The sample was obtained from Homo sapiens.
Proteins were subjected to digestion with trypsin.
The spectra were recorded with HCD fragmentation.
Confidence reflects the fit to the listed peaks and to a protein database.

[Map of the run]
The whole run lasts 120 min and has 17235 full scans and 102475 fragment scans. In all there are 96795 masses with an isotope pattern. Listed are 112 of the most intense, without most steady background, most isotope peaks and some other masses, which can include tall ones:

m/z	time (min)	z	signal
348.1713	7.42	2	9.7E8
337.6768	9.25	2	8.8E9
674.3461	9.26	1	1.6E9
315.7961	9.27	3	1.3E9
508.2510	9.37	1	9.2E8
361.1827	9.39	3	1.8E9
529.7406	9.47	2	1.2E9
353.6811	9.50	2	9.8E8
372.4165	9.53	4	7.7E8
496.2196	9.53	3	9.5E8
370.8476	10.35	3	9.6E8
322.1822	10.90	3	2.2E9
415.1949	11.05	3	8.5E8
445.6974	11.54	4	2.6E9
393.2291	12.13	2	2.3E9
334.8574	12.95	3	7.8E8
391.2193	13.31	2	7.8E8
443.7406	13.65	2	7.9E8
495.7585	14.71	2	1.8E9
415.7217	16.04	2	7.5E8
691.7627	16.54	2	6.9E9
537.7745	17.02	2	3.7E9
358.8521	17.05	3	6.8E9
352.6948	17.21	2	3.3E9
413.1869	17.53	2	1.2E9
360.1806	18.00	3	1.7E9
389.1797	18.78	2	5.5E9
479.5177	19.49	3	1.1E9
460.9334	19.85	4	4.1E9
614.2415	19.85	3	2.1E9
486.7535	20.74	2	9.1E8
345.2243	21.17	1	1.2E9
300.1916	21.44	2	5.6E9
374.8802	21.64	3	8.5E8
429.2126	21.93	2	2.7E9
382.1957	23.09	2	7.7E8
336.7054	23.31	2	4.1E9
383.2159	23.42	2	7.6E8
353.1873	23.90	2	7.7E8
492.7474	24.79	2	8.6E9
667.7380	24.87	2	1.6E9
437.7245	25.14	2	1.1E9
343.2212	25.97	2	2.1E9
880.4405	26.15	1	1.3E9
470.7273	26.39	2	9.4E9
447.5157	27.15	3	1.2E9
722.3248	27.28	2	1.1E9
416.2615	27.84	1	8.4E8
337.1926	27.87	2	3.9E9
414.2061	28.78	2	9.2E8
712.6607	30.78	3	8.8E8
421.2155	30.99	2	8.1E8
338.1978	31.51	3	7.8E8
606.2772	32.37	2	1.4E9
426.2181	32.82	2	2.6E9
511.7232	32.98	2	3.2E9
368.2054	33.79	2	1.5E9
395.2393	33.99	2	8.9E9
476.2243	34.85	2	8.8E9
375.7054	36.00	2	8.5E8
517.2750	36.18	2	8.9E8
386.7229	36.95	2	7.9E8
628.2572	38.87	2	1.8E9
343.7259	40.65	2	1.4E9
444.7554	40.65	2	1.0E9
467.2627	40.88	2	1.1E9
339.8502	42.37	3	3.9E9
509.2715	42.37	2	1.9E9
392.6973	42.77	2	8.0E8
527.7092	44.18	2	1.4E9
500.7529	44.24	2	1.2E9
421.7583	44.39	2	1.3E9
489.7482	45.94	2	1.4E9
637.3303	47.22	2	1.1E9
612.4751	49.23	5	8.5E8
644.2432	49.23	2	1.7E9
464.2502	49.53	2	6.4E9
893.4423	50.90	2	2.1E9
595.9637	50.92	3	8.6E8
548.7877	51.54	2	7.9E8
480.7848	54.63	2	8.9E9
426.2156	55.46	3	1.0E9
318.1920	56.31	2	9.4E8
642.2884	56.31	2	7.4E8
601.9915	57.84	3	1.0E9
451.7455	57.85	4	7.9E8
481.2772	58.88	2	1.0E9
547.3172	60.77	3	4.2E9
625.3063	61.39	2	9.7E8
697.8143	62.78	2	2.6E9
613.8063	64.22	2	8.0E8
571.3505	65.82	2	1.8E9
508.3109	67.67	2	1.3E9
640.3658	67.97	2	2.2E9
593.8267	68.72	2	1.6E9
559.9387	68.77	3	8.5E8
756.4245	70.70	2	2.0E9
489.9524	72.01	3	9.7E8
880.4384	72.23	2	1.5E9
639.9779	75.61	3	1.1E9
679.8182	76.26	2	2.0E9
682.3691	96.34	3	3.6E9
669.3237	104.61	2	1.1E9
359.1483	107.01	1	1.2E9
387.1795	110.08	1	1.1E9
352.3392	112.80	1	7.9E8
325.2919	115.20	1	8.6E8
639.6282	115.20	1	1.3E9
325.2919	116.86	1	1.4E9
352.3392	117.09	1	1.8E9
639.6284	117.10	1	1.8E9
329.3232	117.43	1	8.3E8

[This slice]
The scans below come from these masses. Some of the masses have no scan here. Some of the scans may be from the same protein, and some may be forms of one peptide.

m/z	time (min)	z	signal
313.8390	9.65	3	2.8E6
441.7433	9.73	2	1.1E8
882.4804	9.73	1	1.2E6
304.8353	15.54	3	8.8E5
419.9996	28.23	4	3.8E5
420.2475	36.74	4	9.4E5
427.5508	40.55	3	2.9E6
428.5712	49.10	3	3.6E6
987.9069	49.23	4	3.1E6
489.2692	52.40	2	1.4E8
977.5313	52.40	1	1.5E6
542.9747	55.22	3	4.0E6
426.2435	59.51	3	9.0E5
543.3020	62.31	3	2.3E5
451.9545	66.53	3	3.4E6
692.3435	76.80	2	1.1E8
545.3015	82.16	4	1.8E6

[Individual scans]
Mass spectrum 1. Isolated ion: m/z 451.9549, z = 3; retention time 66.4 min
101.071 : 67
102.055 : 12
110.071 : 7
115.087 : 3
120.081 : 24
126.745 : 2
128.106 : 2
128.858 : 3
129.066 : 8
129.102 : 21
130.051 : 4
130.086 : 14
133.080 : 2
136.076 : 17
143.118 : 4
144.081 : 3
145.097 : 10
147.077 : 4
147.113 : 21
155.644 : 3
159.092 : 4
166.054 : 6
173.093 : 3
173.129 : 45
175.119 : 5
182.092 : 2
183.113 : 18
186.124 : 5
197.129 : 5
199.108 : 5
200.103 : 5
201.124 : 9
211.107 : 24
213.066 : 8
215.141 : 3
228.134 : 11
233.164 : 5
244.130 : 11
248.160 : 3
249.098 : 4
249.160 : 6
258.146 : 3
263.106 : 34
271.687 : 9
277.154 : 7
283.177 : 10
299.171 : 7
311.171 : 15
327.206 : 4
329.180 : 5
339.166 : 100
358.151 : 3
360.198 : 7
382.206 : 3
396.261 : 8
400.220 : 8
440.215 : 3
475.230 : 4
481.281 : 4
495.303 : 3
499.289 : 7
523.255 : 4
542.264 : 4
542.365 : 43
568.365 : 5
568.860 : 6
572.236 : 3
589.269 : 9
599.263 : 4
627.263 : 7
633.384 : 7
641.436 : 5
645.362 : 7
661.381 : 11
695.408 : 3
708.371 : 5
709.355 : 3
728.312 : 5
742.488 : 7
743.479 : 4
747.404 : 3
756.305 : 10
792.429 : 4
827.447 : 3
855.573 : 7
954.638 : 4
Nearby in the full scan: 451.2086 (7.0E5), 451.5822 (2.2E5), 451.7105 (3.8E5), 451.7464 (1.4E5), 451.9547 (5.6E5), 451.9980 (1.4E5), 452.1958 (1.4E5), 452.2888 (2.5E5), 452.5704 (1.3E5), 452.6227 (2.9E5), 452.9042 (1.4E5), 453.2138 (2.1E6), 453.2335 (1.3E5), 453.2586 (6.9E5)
Fragment matches: [(147.11, "y1"), (542.37, "y4"), (271.69, "y4^2+"), (641.44, "y5"), (742.49, "y6"), (855.57, "y7"), (954.64, "y8"), (201.12, "b2"), (329.18, "b3"), (400.22, "b4"), (499.29, "b5"), (129.10, "y1-H2O"), (130.09, "y1-NH3"), (568.37, "y10-H2O^2+"), (568.86, "y10-NH3^2+"), (183.11, "b2-H2O"), (311.17, "b3-H2O"), (382.21, "b4-H2O"), (481.28, "b5-H2O"), (695.41, "b7-H2O"), (173.13, "a2"), (299.17, "int. VQA"), (396.26, "int. PK(+57.02)L"), (101.07, "imm Q")]
Candidates:
  TVQAVLTVPK(+57.02)LK (0.70)
From: Pigment epithelium-derived factor (SERPINF1, P36955), if the peptide is right

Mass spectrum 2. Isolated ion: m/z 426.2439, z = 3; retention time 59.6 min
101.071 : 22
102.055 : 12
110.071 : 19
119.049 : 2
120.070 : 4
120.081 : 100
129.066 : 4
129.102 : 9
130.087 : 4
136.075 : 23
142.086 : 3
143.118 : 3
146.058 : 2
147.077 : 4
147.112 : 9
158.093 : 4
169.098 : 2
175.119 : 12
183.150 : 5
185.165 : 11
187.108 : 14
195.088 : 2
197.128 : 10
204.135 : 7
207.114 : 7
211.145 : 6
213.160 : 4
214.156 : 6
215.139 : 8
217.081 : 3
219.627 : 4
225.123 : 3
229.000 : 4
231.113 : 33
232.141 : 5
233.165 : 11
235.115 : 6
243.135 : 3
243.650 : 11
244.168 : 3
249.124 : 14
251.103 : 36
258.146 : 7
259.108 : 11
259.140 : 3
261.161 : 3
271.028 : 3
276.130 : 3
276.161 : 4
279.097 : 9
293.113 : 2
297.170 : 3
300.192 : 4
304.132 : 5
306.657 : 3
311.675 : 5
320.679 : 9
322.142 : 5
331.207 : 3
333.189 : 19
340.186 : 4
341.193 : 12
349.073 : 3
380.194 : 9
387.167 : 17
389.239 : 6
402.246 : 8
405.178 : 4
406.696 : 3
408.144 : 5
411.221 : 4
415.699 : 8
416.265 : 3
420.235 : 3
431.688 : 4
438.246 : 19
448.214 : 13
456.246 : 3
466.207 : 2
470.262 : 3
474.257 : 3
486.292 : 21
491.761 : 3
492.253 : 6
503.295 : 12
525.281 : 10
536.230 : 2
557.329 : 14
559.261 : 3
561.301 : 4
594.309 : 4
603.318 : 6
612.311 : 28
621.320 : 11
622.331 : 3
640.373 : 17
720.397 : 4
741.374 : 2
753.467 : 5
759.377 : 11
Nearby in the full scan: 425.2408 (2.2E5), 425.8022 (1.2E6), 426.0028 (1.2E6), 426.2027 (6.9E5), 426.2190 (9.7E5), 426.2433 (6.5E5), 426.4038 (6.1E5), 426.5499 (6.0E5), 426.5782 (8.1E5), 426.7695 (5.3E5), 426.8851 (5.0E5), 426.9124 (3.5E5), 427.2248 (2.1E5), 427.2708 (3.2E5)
Fragment matches: [(147.11, "y1"), (389.24, "y3"), (486.29, "y4"), (243.65, "y4^2+"), (557.33, "y5"), (300.19, "b2"), (474.26, "b4"), (621.32, "b5"), (720.40, "b6"), (129.10, "y1-H2O"), (130.09, "y1-NH3"), (258.15, "y2-H2O"), (142.09, "b2-NH3^2+"), (456.25, "b4-H2O"), (603.32, "b5-H2O"), (420.24, "parent-H2O^3+"), (304.13, "int. SSF-H2O"), (322.14, "int. SSF"), (340.19, "int. PLE"), (411.22, "int. APLE"), (102.06, "imm E"), (120.08, "imm F")]
Candidates:
  IK(+58.01)SSFVAPLEK (0.75)
From: Pigment epithelium-derived factor (SERPINF1, P36955), if the peptide is right

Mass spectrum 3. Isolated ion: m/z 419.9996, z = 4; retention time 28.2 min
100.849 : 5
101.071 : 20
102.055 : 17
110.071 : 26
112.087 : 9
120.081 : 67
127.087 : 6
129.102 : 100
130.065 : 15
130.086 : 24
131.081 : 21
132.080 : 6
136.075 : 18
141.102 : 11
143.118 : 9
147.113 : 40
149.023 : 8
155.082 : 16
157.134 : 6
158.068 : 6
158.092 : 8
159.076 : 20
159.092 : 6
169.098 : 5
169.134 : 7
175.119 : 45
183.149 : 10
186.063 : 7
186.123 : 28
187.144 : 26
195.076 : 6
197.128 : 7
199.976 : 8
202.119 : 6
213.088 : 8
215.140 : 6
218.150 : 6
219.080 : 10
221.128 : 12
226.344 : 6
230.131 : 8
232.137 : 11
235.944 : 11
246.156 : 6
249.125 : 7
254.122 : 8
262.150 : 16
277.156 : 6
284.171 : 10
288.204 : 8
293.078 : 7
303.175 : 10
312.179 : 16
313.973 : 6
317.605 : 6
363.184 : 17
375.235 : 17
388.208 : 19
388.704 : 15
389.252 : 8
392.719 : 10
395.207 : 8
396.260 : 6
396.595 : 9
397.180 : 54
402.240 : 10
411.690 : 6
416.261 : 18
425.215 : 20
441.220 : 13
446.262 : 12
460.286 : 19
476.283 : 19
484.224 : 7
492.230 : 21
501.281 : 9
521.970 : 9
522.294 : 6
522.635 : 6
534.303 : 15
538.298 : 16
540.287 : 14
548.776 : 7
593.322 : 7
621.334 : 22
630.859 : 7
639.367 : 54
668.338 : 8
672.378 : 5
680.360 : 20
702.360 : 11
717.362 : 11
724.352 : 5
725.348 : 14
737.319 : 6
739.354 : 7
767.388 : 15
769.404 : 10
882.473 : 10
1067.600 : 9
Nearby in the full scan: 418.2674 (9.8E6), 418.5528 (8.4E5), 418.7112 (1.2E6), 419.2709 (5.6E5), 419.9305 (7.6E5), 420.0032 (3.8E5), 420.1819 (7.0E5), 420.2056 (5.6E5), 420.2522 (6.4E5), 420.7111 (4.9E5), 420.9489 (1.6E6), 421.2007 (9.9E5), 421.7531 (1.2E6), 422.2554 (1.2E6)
Fragment matches: [(175.12, "y1"), (312.18, "y2"), (441.22, "y3"), (540.29, "y4"), (668.34, "y5"), (769.40, "y6"), (882.47, "y7"), (1067.60, "y8"), (534.30, "y8^2+"), (639.37, "y10^2+"), (521.97, "y13^3+"), (215.14, "b2"), (158.09, "y1-NH3"), (630.86, "y10-NH3^2+"), (197.13, "b2-H2O"), (389.25, "b7-H2O^2+"), (187.14, "a2"), (396.26, "int. PIK(+57.02)"), (101.07, "imm Q"), (102.06, "imm E"), (110.07, "imm H"), (112.09, "imm R-NH3")]
Candidates:
  ITGKPIK(+57.02)LTQVEHR (0.90)
From: Pigment epithelium-derived factor (SERPINF1, P36955)

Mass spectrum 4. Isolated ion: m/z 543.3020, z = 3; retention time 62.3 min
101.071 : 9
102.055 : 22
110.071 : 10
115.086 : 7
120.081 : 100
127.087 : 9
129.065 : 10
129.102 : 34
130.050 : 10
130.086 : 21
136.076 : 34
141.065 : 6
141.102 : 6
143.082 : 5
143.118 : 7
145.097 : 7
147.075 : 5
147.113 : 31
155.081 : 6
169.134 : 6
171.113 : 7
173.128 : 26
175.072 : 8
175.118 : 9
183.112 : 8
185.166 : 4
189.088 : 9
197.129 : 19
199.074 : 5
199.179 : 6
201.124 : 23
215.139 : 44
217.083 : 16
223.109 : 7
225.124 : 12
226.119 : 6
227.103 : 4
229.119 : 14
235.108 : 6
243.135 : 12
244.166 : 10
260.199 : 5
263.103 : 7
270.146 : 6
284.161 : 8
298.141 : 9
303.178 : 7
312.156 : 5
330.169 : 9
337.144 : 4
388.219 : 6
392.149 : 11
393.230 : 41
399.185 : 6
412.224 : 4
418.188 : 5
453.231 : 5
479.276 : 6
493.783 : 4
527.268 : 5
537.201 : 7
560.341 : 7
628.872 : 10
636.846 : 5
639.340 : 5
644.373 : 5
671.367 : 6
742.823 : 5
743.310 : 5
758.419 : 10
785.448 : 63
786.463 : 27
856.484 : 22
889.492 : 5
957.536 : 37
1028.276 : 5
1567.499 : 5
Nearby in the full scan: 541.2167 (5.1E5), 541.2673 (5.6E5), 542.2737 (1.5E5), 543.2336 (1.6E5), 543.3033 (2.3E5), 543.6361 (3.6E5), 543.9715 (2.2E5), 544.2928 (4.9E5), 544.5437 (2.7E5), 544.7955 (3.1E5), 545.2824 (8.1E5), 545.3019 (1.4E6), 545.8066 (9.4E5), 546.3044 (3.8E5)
Fragment matches: [(147.11, "y1"), (260.20, "y2"), (560.34, "y4"), (785.45, "y6"), (393.23, "y6^2+"), (856.48, "y7"), (957.54, "y8"), (479.28, "y8^2+"), (636.85, "y11^2+"), (243.14, "b2"), (671.37, "b6"), (129.10, "y1-H2O"), (130.09, "y1-NH3"), (225.12, "b2-H2O"), (453.23, "b4-H2O"), (102.06, "a1"), (215.14, "a2"), (270.15, "int. TAP"), (312.16, "int. LDT-H2O"), (330.17, "int. LDT"), (101.07, "imm Q")]
Candidates:
  ELLDTVTAPQK(+58.01)NLK (0.75)
From: Pigment epithelium-derived factor (SERPINF1, P36955), if the peptide is right

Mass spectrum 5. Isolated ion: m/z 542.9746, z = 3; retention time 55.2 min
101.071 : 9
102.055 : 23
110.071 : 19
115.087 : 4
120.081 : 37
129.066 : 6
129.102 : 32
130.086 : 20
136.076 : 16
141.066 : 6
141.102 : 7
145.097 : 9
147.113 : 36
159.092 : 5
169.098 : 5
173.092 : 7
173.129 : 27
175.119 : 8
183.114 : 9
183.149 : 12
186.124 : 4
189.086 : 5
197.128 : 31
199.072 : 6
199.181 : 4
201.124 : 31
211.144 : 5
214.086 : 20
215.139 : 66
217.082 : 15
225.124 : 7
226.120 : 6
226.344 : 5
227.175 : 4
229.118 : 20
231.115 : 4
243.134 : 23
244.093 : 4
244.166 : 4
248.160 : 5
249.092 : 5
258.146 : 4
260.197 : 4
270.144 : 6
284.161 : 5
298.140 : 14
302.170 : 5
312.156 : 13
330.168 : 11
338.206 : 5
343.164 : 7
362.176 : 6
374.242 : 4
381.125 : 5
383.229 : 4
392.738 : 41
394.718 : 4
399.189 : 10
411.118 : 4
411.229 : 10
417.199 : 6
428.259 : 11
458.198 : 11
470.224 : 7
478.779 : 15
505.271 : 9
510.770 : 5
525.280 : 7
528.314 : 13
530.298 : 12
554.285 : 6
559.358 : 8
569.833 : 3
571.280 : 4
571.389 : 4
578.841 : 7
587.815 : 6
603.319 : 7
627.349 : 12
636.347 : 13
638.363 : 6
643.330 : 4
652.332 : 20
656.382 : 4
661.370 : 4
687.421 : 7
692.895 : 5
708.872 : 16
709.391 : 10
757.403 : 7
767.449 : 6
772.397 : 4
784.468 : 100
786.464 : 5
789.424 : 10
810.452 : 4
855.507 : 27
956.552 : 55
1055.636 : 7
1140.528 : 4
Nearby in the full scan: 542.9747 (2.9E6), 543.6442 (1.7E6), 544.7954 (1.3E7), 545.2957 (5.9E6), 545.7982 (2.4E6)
Fragment matches: [(147.11, "y1"), (260.20, "y2"), (374.24, "y3"), (559.36, "y4"), (687.42, "y5"), (784.47, "y6"), (392.74, "y6^2+"), (855.51, "y7"), (428.26, "y7^2+"), (956.55, "y8"), (478.78, "y8^2+"), (528.31, "y9^2+"), (578.84, "y10^2+"), (636.35, "y11^2+"), (692.90, "y12^2+"), (243.13, "b2"), (627.35, "b11^2+"), (129.10, "y1-H2O"), (130.09, "y1-NH3"), (767.45, "y6-NH3"), (569.83, "y10-H2O^2+"), (225.12, "b2-H2O"), (338.21, "b3-H2O"), (554.29, "b5-H2O"), (102.06, "a1"), (215.14, "a2"), (141.10, "int. AP-CO"), (145.10, "int. TA-CO"), (169.10, "int. AP"), (173.09, "int. TA"), (173.13, "int. TV-CO"), (183.11, "int. TV-H2O"), (189.09, "int. DT-CO"), (199.07, "int. DT-H2O"), (199.18, "int. LL-CO"), (201.12, "int. TV"), (217.08, "int. DT"), (226.12, "int. PQ"), (227.18, "int. LL"), (229.12, "int. LD"), (270.14, "int. TAP"), (284.16, "int. TVT-H2O"), (302.17, "int. TVT"), (312.16, "int. LDT-H2O"), (330.17, "int. LDT"), (417.20, "int. DTVT"), (525.28, "int. PQK(+57.02)N"), (638.36, "int. PQK(+57.02)NL"), (101.07, "imm Q")]
Candidates:
  ELLDTVTAPQK(+57.02)NLK (0.90)
From: Pigment epithelium-derived factor (SERPINF1, P36955)

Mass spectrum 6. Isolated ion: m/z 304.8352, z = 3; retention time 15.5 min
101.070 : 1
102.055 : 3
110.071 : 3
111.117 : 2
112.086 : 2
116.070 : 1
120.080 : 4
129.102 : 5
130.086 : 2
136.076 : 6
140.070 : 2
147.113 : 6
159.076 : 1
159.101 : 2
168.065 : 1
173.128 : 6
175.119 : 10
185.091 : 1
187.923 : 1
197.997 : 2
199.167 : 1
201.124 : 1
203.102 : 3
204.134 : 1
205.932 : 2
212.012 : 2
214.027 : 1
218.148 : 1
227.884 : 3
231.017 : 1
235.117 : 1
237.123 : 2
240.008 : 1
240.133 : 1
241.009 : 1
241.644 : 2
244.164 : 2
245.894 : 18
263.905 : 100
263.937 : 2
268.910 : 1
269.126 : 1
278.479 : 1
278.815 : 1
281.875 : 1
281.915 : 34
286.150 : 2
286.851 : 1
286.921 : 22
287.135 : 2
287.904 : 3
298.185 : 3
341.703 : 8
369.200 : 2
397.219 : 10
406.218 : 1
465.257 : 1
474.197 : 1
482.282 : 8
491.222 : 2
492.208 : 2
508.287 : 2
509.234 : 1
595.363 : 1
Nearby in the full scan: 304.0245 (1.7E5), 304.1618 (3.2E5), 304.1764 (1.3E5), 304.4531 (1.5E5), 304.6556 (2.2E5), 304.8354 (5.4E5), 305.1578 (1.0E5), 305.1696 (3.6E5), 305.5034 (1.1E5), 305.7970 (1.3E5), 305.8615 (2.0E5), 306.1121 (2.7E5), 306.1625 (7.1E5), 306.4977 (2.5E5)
Fragment matches: [(175.12, "y1"), (369.20, "y2"), (482.28, "y3"), (241.64, "y3^2+"), (595.36, "y4"), (298.19, "y4^2+"), (341.70, "y5^2+"), (406.22, "y6^2+"), (465.26, "y3-NH3"), (397.22, "y6-H2O^2+"), (203.10, "a2"), (102.06, "imm E"), (110.07, "imm H"), (112.09, "imm R-NH3")]
Candidates:
  TESIIH(+57.02)R (0.90)
From: Pigment epithelium-derived factor (SERPINF1, P36955)

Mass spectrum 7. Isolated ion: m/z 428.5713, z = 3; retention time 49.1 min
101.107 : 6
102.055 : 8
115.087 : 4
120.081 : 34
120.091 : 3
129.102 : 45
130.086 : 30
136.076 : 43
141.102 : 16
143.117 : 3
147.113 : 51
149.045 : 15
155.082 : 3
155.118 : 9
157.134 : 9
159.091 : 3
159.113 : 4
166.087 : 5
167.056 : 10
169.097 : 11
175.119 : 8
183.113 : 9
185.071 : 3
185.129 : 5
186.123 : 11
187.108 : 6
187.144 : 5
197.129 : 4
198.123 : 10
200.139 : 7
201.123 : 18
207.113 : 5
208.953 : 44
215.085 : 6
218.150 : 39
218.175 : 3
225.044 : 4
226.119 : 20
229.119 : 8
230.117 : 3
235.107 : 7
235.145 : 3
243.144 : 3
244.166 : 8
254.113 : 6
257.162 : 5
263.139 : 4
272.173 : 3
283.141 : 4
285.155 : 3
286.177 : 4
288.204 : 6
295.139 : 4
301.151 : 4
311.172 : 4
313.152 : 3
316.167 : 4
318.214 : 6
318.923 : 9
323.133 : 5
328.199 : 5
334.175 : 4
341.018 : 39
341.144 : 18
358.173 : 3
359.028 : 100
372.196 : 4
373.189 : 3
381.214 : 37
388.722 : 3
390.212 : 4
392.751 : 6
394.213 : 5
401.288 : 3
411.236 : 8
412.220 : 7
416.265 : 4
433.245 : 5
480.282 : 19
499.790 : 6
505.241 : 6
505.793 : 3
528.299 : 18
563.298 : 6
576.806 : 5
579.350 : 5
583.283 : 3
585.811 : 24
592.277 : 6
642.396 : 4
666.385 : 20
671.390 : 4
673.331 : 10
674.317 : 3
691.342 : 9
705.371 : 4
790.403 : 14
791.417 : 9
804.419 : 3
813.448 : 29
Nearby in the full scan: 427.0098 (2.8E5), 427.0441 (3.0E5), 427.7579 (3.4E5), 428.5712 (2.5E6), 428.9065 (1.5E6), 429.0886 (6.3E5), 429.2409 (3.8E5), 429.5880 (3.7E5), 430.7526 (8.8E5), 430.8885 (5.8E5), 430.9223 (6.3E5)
Fragment matches: [(147.11, "y1"), (218.15, "y2"), (381.21, "y3"), (480.28, "y4"), (579.35, "y5"), (666.39, "y6"), (813.45, "y7"), (499.79, "y8^2+"), (528.30, "y9^2+"), (585.81, "y10^2+"), (229.12, "b2"), (804.42, "b7"), (129.10, "y1-H2O"), (130.09, "y1-NH3"), (200.14, "y2-H2O"), (576.81, "y10-H2O^2+"), (301.15, "b5-NH3^2+"), (201.12, "a2"), (286.18, "int. SVV"), (316.17, "int. FSV-H2O"), (334.18, "int. FSV"), (358.17, "int. DGK(+57.02)"), (390.21, "int. GK(+57.02)F"), (433.25, "int. FSVV"), (505.24, "int. DGK(+57.02)F"), (101.11, "imm K"), (120.08, "imm F"), (136.08, "imm Y")]
Candidates:
  LDGK(+57.02)FSVVYAK (0.90)
From: Alpha-2-HS-glycoprotein (AHSG, P02765)

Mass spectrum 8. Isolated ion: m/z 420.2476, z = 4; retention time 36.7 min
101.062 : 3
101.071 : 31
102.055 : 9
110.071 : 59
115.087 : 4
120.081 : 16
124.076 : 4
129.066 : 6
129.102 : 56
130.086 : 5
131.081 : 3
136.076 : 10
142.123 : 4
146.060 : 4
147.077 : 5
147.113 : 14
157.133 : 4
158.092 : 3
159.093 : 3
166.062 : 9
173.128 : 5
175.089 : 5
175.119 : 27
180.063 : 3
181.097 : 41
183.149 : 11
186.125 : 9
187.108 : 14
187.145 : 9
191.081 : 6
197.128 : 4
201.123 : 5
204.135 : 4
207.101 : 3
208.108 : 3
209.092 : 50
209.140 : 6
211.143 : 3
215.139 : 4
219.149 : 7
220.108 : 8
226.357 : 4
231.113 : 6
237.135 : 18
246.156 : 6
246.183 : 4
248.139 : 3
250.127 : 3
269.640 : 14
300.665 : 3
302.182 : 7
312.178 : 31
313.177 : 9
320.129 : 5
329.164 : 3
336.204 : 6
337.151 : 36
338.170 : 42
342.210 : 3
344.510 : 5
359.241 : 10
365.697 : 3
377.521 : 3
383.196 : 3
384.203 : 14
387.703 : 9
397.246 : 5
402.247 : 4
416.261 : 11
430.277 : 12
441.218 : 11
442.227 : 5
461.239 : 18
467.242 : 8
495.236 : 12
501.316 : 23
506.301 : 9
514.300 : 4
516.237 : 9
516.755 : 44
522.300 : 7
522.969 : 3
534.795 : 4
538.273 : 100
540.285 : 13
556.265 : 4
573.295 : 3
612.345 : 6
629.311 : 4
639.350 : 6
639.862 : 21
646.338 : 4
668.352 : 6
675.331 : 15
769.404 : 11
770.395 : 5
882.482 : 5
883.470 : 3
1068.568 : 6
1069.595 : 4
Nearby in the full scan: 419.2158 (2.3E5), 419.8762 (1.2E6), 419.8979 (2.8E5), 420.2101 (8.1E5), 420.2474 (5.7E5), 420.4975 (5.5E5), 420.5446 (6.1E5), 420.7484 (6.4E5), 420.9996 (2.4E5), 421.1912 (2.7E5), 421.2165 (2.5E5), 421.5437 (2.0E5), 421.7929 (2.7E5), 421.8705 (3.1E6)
Relative to scan 3, the neutral mass is about 0.99 Da heavier. The peaks in common include that scan's b2, y1, y2, y3, y4, y5, y6 and y7. Shifted by that mass, divided by the ion's charge: that scan's y8 to 1068.57, y8^2+ to 534.80, y10^2+ to 639.86, y13^3+ to 522.30.
Fragment matches: [(175.12, "y1"), (312.18, "y2"), (441.22, "y3"), (540.29, "y4"), (668.35, "y5"), (769.40, "y6"), (882.48, "y7"), (1068.57, "y8"), (534.80, "y8^2+"), (639.86, "y10^2+"), (522.30, "y13^3+"), (215.14, "b2"), (158.09, "y1-NH3"), (197.13, "b2-H2O"), (187.15, "a2"), (101.07, "imm Q"), (102.06, "imm E"), (110.07, "imm H")]
Candidates:
  ITGKPIK(+58.01)LTQVEHR (0.75)
From: Pigment epithelium-derived factor (SERPINF1, P36955), if the peptide is right

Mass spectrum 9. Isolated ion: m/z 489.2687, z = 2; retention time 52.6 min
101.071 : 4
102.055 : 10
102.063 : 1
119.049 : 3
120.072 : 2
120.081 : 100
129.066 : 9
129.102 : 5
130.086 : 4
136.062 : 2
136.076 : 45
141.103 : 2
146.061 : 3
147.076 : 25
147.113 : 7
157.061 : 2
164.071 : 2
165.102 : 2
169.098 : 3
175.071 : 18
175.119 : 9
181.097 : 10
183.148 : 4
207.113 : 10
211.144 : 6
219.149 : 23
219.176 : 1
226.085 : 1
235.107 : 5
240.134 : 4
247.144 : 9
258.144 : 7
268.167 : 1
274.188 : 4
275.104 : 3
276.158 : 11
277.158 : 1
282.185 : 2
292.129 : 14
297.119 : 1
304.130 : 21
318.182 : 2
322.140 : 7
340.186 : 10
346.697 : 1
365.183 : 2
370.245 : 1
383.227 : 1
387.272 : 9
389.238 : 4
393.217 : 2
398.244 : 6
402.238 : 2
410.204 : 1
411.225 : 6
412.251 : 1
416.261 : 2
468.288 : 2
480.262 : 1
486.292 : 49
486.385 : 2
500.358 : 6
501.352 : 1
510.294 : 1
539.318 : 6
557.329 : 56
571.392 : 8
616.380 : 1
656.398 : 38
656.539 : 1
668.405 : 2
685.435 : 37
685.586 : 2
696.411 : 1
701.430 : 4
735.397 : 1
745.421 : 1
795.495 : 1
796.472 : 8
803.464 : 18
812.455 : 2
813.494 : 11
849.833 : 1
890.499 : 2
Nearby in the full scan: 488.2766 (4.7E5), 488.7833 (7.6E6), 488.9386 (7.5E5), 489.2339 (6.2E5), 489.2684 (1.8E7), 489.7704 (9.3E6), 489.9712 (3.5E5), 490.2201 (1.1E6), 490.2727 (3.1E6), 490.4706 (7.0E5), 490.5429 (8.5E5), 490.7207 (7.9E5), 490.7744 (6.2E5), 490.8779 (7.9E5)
Fragment matches: [(147.11, "y1"), (276.16, "y2"), (389.24, "y3"), (486.29, "y4"), (557.33, "y5"), (656.40, "y6"), (803.46, "y7"), (402.24, "y7^2+"), (890.50, "y8"), (175.07, "b2"), (322.14, "b3"), (129.10, "y1-H2O"), (130.09, "y1-NH3"), (258.14, "y2-H2O"), (539.32, "y5-H2O"), (157.06, "b2-H2O"), (304.13, "b3-H2O"), (147.08, "a2"), (480.26, "parent-H2O^2+"), (141.10, "int. AP-CO"), (169.10, "int. AP"), (183.15, "int. PL-CO"), (207.11, "int. SF-CO"), (211.14, "int. PL"), (219.15, "int. FV-CO"), (235.11, "int. SF"), (247.14, "int. FV"), (268.17, "int. VAP"), (318.18, "int. FVA"), (340.19, "int. PLE"), (411.23, "int. APLE"), (102.06, "imm E"), (120.08, "imm F")]
Candidates:
  SSFVAPLEK (0.99)
From: Pigment epithelium-derived factor (SERPINF1, P36955)

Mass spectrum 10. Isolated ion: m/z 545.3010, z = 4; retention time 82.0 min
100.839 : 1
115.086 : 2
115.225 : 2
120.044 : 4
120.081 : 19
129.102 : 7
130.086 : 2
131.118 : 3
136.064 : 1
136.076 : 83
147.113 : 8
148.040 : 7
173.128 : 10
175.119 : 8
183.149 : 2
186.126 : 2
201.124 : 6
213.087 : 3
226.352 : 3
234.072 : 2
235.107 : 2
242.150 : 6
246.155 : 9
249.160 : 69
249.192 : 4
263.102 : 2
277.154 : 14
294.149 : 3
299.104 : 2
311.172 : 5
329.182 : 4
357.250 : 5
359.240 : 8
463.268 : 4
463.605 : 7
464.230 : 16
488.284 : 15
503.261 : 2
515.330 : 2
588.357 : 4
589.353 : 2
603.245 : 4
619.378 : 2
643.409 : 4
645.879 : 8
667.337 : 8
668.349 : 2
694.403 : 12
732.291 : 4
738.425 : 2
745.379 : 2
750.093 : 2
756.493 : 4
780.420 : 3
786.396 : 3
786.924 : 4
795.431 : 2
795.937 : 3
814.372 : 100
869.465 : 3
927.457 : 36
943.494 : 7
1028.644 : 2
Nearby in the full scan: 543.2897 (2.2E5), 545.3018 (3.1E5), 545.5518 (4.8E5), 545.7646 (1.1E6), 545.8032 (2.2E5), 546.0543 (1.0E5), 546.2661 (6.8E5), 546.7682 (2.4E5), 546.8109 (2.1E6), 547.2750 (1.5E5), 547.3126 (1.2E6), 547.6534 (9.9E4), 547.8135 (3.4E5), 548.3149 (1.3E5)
Fragment matches: [(147.11, "y1"), (357.25, "y3"), (643.41, "y6"), (756.49, "y7"), (1028.64, "y9"), (588.36, "y10^2+"), (645.88, "y11^2+"), (694.40, "y12^2+"), (463.27, "y12^3+"), (795.43, "y14^2+"), (242.15, "b2"), (329.18, "b3"), (129.10, "y1-H2O"), (130.09, "y1-NH3"), (786.92, "y14-NH3^2+"), (311.17, "b3-H2O"), (120.08, "imm F"), (795.94, "y14^2+ isotope")]
Candidates:
  LQSLFDSPDFSK(+57.02)ITGKPIK (0.70)
From: Pigment epithelium-derived factor (SERPINF1, P36955), if the peptide is right

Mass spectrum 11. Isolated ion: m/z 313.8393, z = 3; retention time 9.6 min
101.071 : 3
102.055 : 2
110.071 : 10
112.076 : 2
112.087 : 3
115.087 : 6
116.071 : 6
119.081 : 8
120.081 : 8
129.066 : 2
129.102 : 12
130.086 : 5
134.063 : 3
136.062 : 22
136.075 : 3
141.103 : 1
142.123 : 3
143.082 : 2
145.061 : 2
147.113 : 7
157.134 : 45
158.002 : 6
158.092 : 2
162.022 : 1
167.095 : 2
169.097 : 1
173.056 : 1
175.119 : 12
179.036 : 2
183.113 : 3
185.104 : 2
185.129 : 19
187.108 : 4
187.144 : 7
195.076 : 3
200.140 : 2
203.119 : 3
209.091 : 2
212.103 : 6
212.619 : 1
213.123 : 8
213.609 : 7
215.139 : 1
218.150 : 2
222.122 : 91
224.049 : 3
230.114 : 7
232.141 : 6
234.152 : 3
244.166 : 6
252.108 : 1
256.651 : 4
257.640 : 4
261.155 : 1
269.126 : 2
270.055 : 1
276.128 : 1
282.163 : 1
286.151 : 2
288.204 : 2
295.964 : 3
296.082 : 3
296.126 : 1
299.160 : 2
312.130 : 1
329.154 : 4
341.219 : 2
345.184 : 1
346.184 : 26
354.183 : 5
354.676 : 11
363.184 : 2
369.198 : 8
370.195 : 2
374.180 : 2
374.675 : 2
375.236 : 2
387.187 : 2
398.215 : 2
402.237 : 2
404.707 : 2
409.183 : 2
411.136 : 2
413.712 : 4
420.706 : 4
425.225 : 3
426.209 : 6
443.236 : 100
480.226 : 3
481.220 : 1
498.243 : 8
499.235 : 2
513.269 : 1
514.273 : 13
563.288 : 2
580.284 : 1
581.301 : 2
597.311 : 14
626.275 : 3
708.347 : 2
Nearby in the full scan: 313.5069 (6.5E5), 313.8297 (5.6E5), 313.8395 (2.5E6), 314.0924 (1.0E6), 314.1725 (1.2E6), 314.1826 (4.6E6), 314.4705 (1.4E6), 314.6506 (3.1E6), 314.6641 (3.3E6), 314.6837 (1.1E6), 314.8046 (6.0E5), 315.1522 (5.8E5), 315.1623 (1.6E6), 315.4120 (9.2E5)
Fragment matches: [(175.12, "y1"), (369.20, "y2"), (185.10, "y2^2+"), (498.24, "y3"), (597.31, "y4"), (299.16, "y4^2+"), (363.18, "y5^2+"), (413.71, "y6^2+"), (215.14, "b2"), (158.09, "y1-NH3"), (480.23, "y3-H2O"), (481.22, "y3-NH3"), (580.28, "y4-NH3"), (708.35, "y5-NH3"), (354.18, "y5-H2O^2+"), (354.68, "y5-NH3^2+"), (404.71, "y6-H2O^2+"), (187.14, "a2"), (101.07, "imm Q"), (102.06, "imm E"), (110.07, "imm H"), (112.09, "imm R-NH3")]
Candidates:
  LTQVEH(+57.02)R (0.75)
From: Pigment epithelium-derived factor (SERPINF1, P36955), if the peptide is right

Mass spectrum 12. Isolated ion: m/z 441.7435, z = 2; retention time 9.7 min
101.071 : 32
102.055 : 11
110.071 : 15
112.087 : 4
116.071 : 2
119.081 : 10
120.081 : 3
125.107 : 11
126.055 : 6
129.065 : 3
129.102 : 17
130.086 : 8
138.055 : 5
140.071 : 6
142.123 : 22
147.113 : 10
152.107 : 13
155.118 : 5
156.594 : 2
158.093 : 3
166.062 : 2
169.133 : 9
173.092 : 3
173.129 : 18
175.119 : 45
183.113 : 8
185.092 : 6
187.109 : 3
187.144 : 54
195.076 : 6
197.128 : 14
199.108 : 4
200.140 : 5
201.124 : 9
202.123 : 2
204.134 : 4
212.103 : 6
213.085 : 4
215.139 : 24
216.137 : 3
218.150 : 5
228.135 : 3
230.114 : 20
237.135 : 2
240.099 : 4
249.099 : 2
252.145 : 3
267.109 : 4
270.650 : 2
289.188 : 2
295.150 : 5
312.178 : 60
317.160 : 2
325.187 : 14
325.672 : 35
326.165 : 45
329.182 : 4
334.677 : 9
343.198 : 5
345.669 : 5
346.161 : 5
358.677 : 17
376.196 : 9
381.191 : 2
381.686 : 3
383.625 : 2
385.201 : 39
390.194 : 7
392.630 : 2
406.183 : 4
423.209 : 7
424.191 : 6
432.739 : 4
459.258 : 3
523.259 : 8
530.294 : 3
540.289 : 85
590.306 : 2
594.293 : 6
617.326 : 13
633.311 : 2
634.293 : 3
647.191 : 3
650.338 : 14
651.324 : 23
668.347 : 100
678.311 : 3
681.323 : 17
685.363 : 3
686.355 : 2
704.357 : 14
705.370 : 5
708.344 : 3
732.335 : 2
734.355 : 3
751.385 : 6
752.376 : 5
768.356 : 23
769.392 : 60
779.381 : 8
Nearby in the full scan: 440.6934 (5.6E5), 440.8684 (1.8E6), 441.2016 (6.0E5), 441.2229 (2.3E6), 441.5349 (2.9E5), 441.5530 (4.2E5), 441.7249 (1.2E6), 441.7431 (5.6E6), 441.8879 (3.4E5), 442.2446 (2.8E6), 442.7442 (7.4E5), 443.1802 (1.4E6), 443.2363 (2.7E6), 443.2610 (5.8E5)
Compared with scan 3, the neutral mass is about 794.50 Da lighter. Shared peaks include scan 3's b2, y1, y2, y4, y5 and y6.
Fragment matches: [(175.12, "y1"), (312.18, "y2"), (540.29, "y4"), (270.65, "y4^2+"), (668.35, "y5"), (334.68, "y5^2+"), (769.39, "y6"), (385.20, "y6^2+"), (215.14, "b2"), (343.20, "b3"), (158.09, "y1-NH3"), (295.15, "y2-NH3"), (423.21, "y3-H2O"), (424.19, "y3-NH3"), (523.26, "y4-NH3"), (650.34, "y5-H2O"), (651.32, "y5-NH3"), (325.67, "y5-H2O^2+"), (751.39, "y6-H2O"), (752.38, "y6-NH3"), (376.20, "y6-H2O^2+"), (197.13, "b2-H2O"), (325.19, "b3-H2O"), (187.14, "a2"), (432.74, "parent-H2O^2+"), (200.14, "int. QV-CO"), (212.10, "int. TQ-H2O"), (228.14, "int. QV"), (230.11, "int. TQ"), (249.10, "int. EH-H2O"), (267.11, "int. EH"), (329.18, "int. TQV"), (101.07, "imm Q"), (102.06, "imm E"), (110.07, "imm H"), (112.09, "imm R-NH3")]
Candidates:
  LTQVEHR (0.90)
From: Pigment epithelium-derived factor (SERPINF1, P36955)
Likely interfering peptide: LSSAM(+15.99)SAAK/2 at m/z 441.22, with y1 147.11, b2 201.12, y2 218.15, y3 289.19, y6 594.29, y7 681.32, y8 768.36

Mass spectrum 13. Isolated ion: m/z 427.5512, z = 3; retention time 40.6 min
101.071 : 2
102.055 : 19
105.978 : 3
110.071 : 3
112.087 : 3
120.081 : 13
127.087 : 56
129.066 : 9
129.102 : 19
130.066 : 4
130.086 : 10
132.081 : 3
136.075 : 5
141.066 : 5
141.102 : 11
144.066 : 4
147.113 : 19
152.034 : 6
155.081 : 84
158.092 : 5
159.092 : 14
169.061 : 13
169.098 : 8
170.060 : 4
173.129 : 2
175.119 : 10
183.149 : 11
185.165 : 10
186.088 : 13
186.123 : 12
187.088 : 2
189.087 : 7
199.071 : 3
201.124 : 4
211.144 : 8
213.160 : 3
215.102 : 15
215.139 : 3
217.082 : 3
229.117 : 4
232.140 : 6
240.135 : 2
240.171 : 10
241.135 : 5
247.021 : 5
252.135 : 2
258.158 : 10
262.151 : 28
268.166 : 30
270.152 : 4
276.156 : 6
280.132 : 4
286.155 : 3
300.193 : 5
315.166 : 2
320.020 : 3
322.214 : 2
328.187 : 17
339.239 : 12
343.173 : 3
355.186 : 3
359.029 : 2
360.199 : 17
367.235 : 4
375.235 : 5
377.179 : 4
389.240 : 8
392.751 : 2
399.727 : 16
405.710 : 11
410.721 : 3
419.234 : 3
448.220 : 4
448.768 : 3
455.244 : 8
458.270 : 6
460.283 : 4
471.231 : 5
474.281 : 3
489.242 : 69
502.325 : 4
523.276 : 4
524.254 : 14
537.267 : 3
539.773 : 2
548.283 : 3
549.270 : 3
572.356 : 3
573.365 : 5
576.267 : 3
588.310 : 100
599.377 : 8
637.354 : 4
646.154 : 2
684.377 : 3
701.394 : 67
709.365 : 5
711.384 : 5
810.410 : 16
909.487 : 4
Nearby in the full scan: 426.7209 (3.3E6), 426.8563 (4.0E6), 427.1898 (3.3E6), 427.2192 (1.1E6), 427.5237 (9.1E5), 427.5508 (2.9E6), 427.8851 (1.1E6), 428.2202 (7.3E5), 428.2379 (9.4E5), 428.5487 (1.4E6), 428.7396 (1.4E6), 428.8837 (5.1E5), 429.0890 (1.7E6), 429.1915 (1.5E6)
Fragment matches: [(175.12, "y1"), (262.15, "y2"), (377.18, "y3"), (709.37, "y5"), (355.19, "y5^2+"), (810.41, "y6"), (405.71, "y6^2+"), (909.49, "y7"), (455.24, "y7^2+"), (548.28, "y8^2+"), (186.09, "b2"), (471.23, "b4"), (539.77, "y8-NH3^2+"), (169.06, "b2-NH3"), (158.09, "a2"), (101.07, "imm Q"), (112.09, "imm R-NH3"), (120.08, "imm F"), (159.09, "imm W")]
Candidates:
  GQWVTK(+57.02)FDSR (0.75)
From: Pigment epithelium-derived factor (SERPINF1, P36955), if the peptide is right

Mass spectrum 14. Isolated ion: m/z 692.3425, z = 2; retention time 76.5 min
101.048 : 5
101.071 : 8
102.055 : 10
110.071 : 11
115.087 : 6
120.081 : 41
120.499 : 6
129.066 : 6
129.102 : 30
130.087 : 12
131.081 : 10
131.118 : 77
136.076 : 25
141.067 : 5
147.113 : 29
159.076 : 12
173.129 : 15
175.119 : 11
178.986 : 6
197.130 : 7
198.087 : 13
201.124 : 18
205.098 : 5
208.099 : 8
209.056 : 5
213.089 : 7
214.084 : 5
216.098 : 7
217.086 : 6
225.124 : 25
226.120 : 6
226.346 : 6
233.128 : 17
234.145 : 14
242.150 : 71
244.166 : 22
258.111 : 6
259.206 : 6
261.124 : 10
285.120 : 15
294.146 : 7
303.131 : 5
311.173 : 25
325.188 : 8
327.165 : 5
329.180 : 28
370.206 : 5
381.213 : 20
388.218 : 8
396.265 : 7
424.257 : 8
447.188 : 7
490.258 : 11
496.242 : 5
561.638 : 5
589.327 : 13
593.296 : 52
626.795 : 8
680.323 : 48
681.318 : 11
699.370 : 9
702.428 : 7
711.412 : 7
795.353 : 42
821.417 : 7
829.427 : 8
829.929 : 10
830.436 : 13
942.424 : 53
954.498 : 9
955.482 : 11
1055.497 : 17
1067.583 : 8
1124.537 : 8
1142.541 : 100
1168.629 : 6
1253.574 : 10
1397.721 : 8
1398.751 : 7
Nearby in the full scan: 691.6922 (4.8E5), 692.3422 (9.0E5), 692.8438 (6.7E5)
Fragment matches: [(147.11, "y1"), (234.15, "y2"), (381.21, "y3"), (496.24, "y4"), (593.30, "y5"), (680.32, "y6"), (795.35, "y7"), (942.42, "y8"), (1055.50, "y9"), (1142.54, "y10"), (242.15, "b2"), (329.18, "b3"), (589.33, "b5"), (129.10, "y1-H2O"), (130.09, "y1-NH3"), (1124.54, "y10-H2O"), (1253.57, "y11-NH3"), (626.80, "y11-H2O^2+"), (225.12, "b2-NH3"), (311.17, "b3-H2O"), (424.26, "b4-H2O"), (173.13, "int. SL-CO"), (198.09, "int. QS-H2O"), (201.12, "int. SL"), (213.09, "int. PD"), (216.10, "int. QS"), (447.19, "int. FDSP"), (101.07, "imm Q"), (120.08, "imm F")]
Candidates:
  LQSLFDSPDFSK (0.99)
From: Pigment epithelium-derived factor (SERPINF1, P36955)

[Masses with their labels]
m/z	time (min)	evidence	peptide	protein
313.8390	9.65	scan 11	LTQVEH(+57.02)R (uncertain)	SERPINF1, if the peptide is right
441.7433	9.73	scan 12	LTQVEHR	SERPINF1
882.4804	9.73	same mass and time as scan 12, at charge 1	LTQVEHR	SERPINF1
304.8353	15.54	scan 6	TESIIH(+57.02)R	SERPINF1
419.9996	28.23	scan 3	ITGKPIK(+57.02)LTQVEHR	SERPINF1
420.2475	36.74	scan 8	ITGKPIK(+58.01)LTQVEHR (uncertain)	SERPINF1, if the peptide is right
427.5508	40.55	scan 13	GQWVTK(+57.02)FDSR (uncertain)	SERPINF1, if the peptide is right
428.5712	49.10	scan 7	LDGK(+57.02)FSVVYAK	AHSG
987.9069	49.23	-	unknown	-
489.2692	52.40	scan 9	SSFVAPLEK	SERPINF1
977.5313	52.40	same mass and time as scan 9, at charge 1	SSFVAPLEK	SERPINF1
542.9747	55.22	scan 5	ELLDTVTAPQK(+57.02)NLK	SERPINF1
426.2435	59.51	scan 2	IK(+58.01)SSFVAPLEK (uncertain)	SERPINF1, if the peptide is right
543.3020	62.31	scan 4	ELLDTVTAPQK(+58.01)NLK (uncertain)	SERPINF1, if the peptide is right
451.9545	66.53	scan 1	TVQAVLTVPK(+57.02)LK (uncertain)	SERPINF1, if the peptide is right
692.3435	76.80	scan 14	LQSLFDSPDFSK	SERPINF1
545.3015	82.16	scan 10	LQSLFDSPDFSK(+57.02)ITGKPIK (uncertain)	SERPINF1, if the peptide is right

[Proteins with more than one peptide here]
- Scans 3, 5, 6, 9, 12 and 14: 6 peptides of Pigment epithelium-derived factor (SERPINF1, P36955). These scans cover residues 100-106, 124-137, 152-160 and 334-359 of its 418 residues. Scans 1, 2, 4, 8, 10, 11 and 13 may belong here too.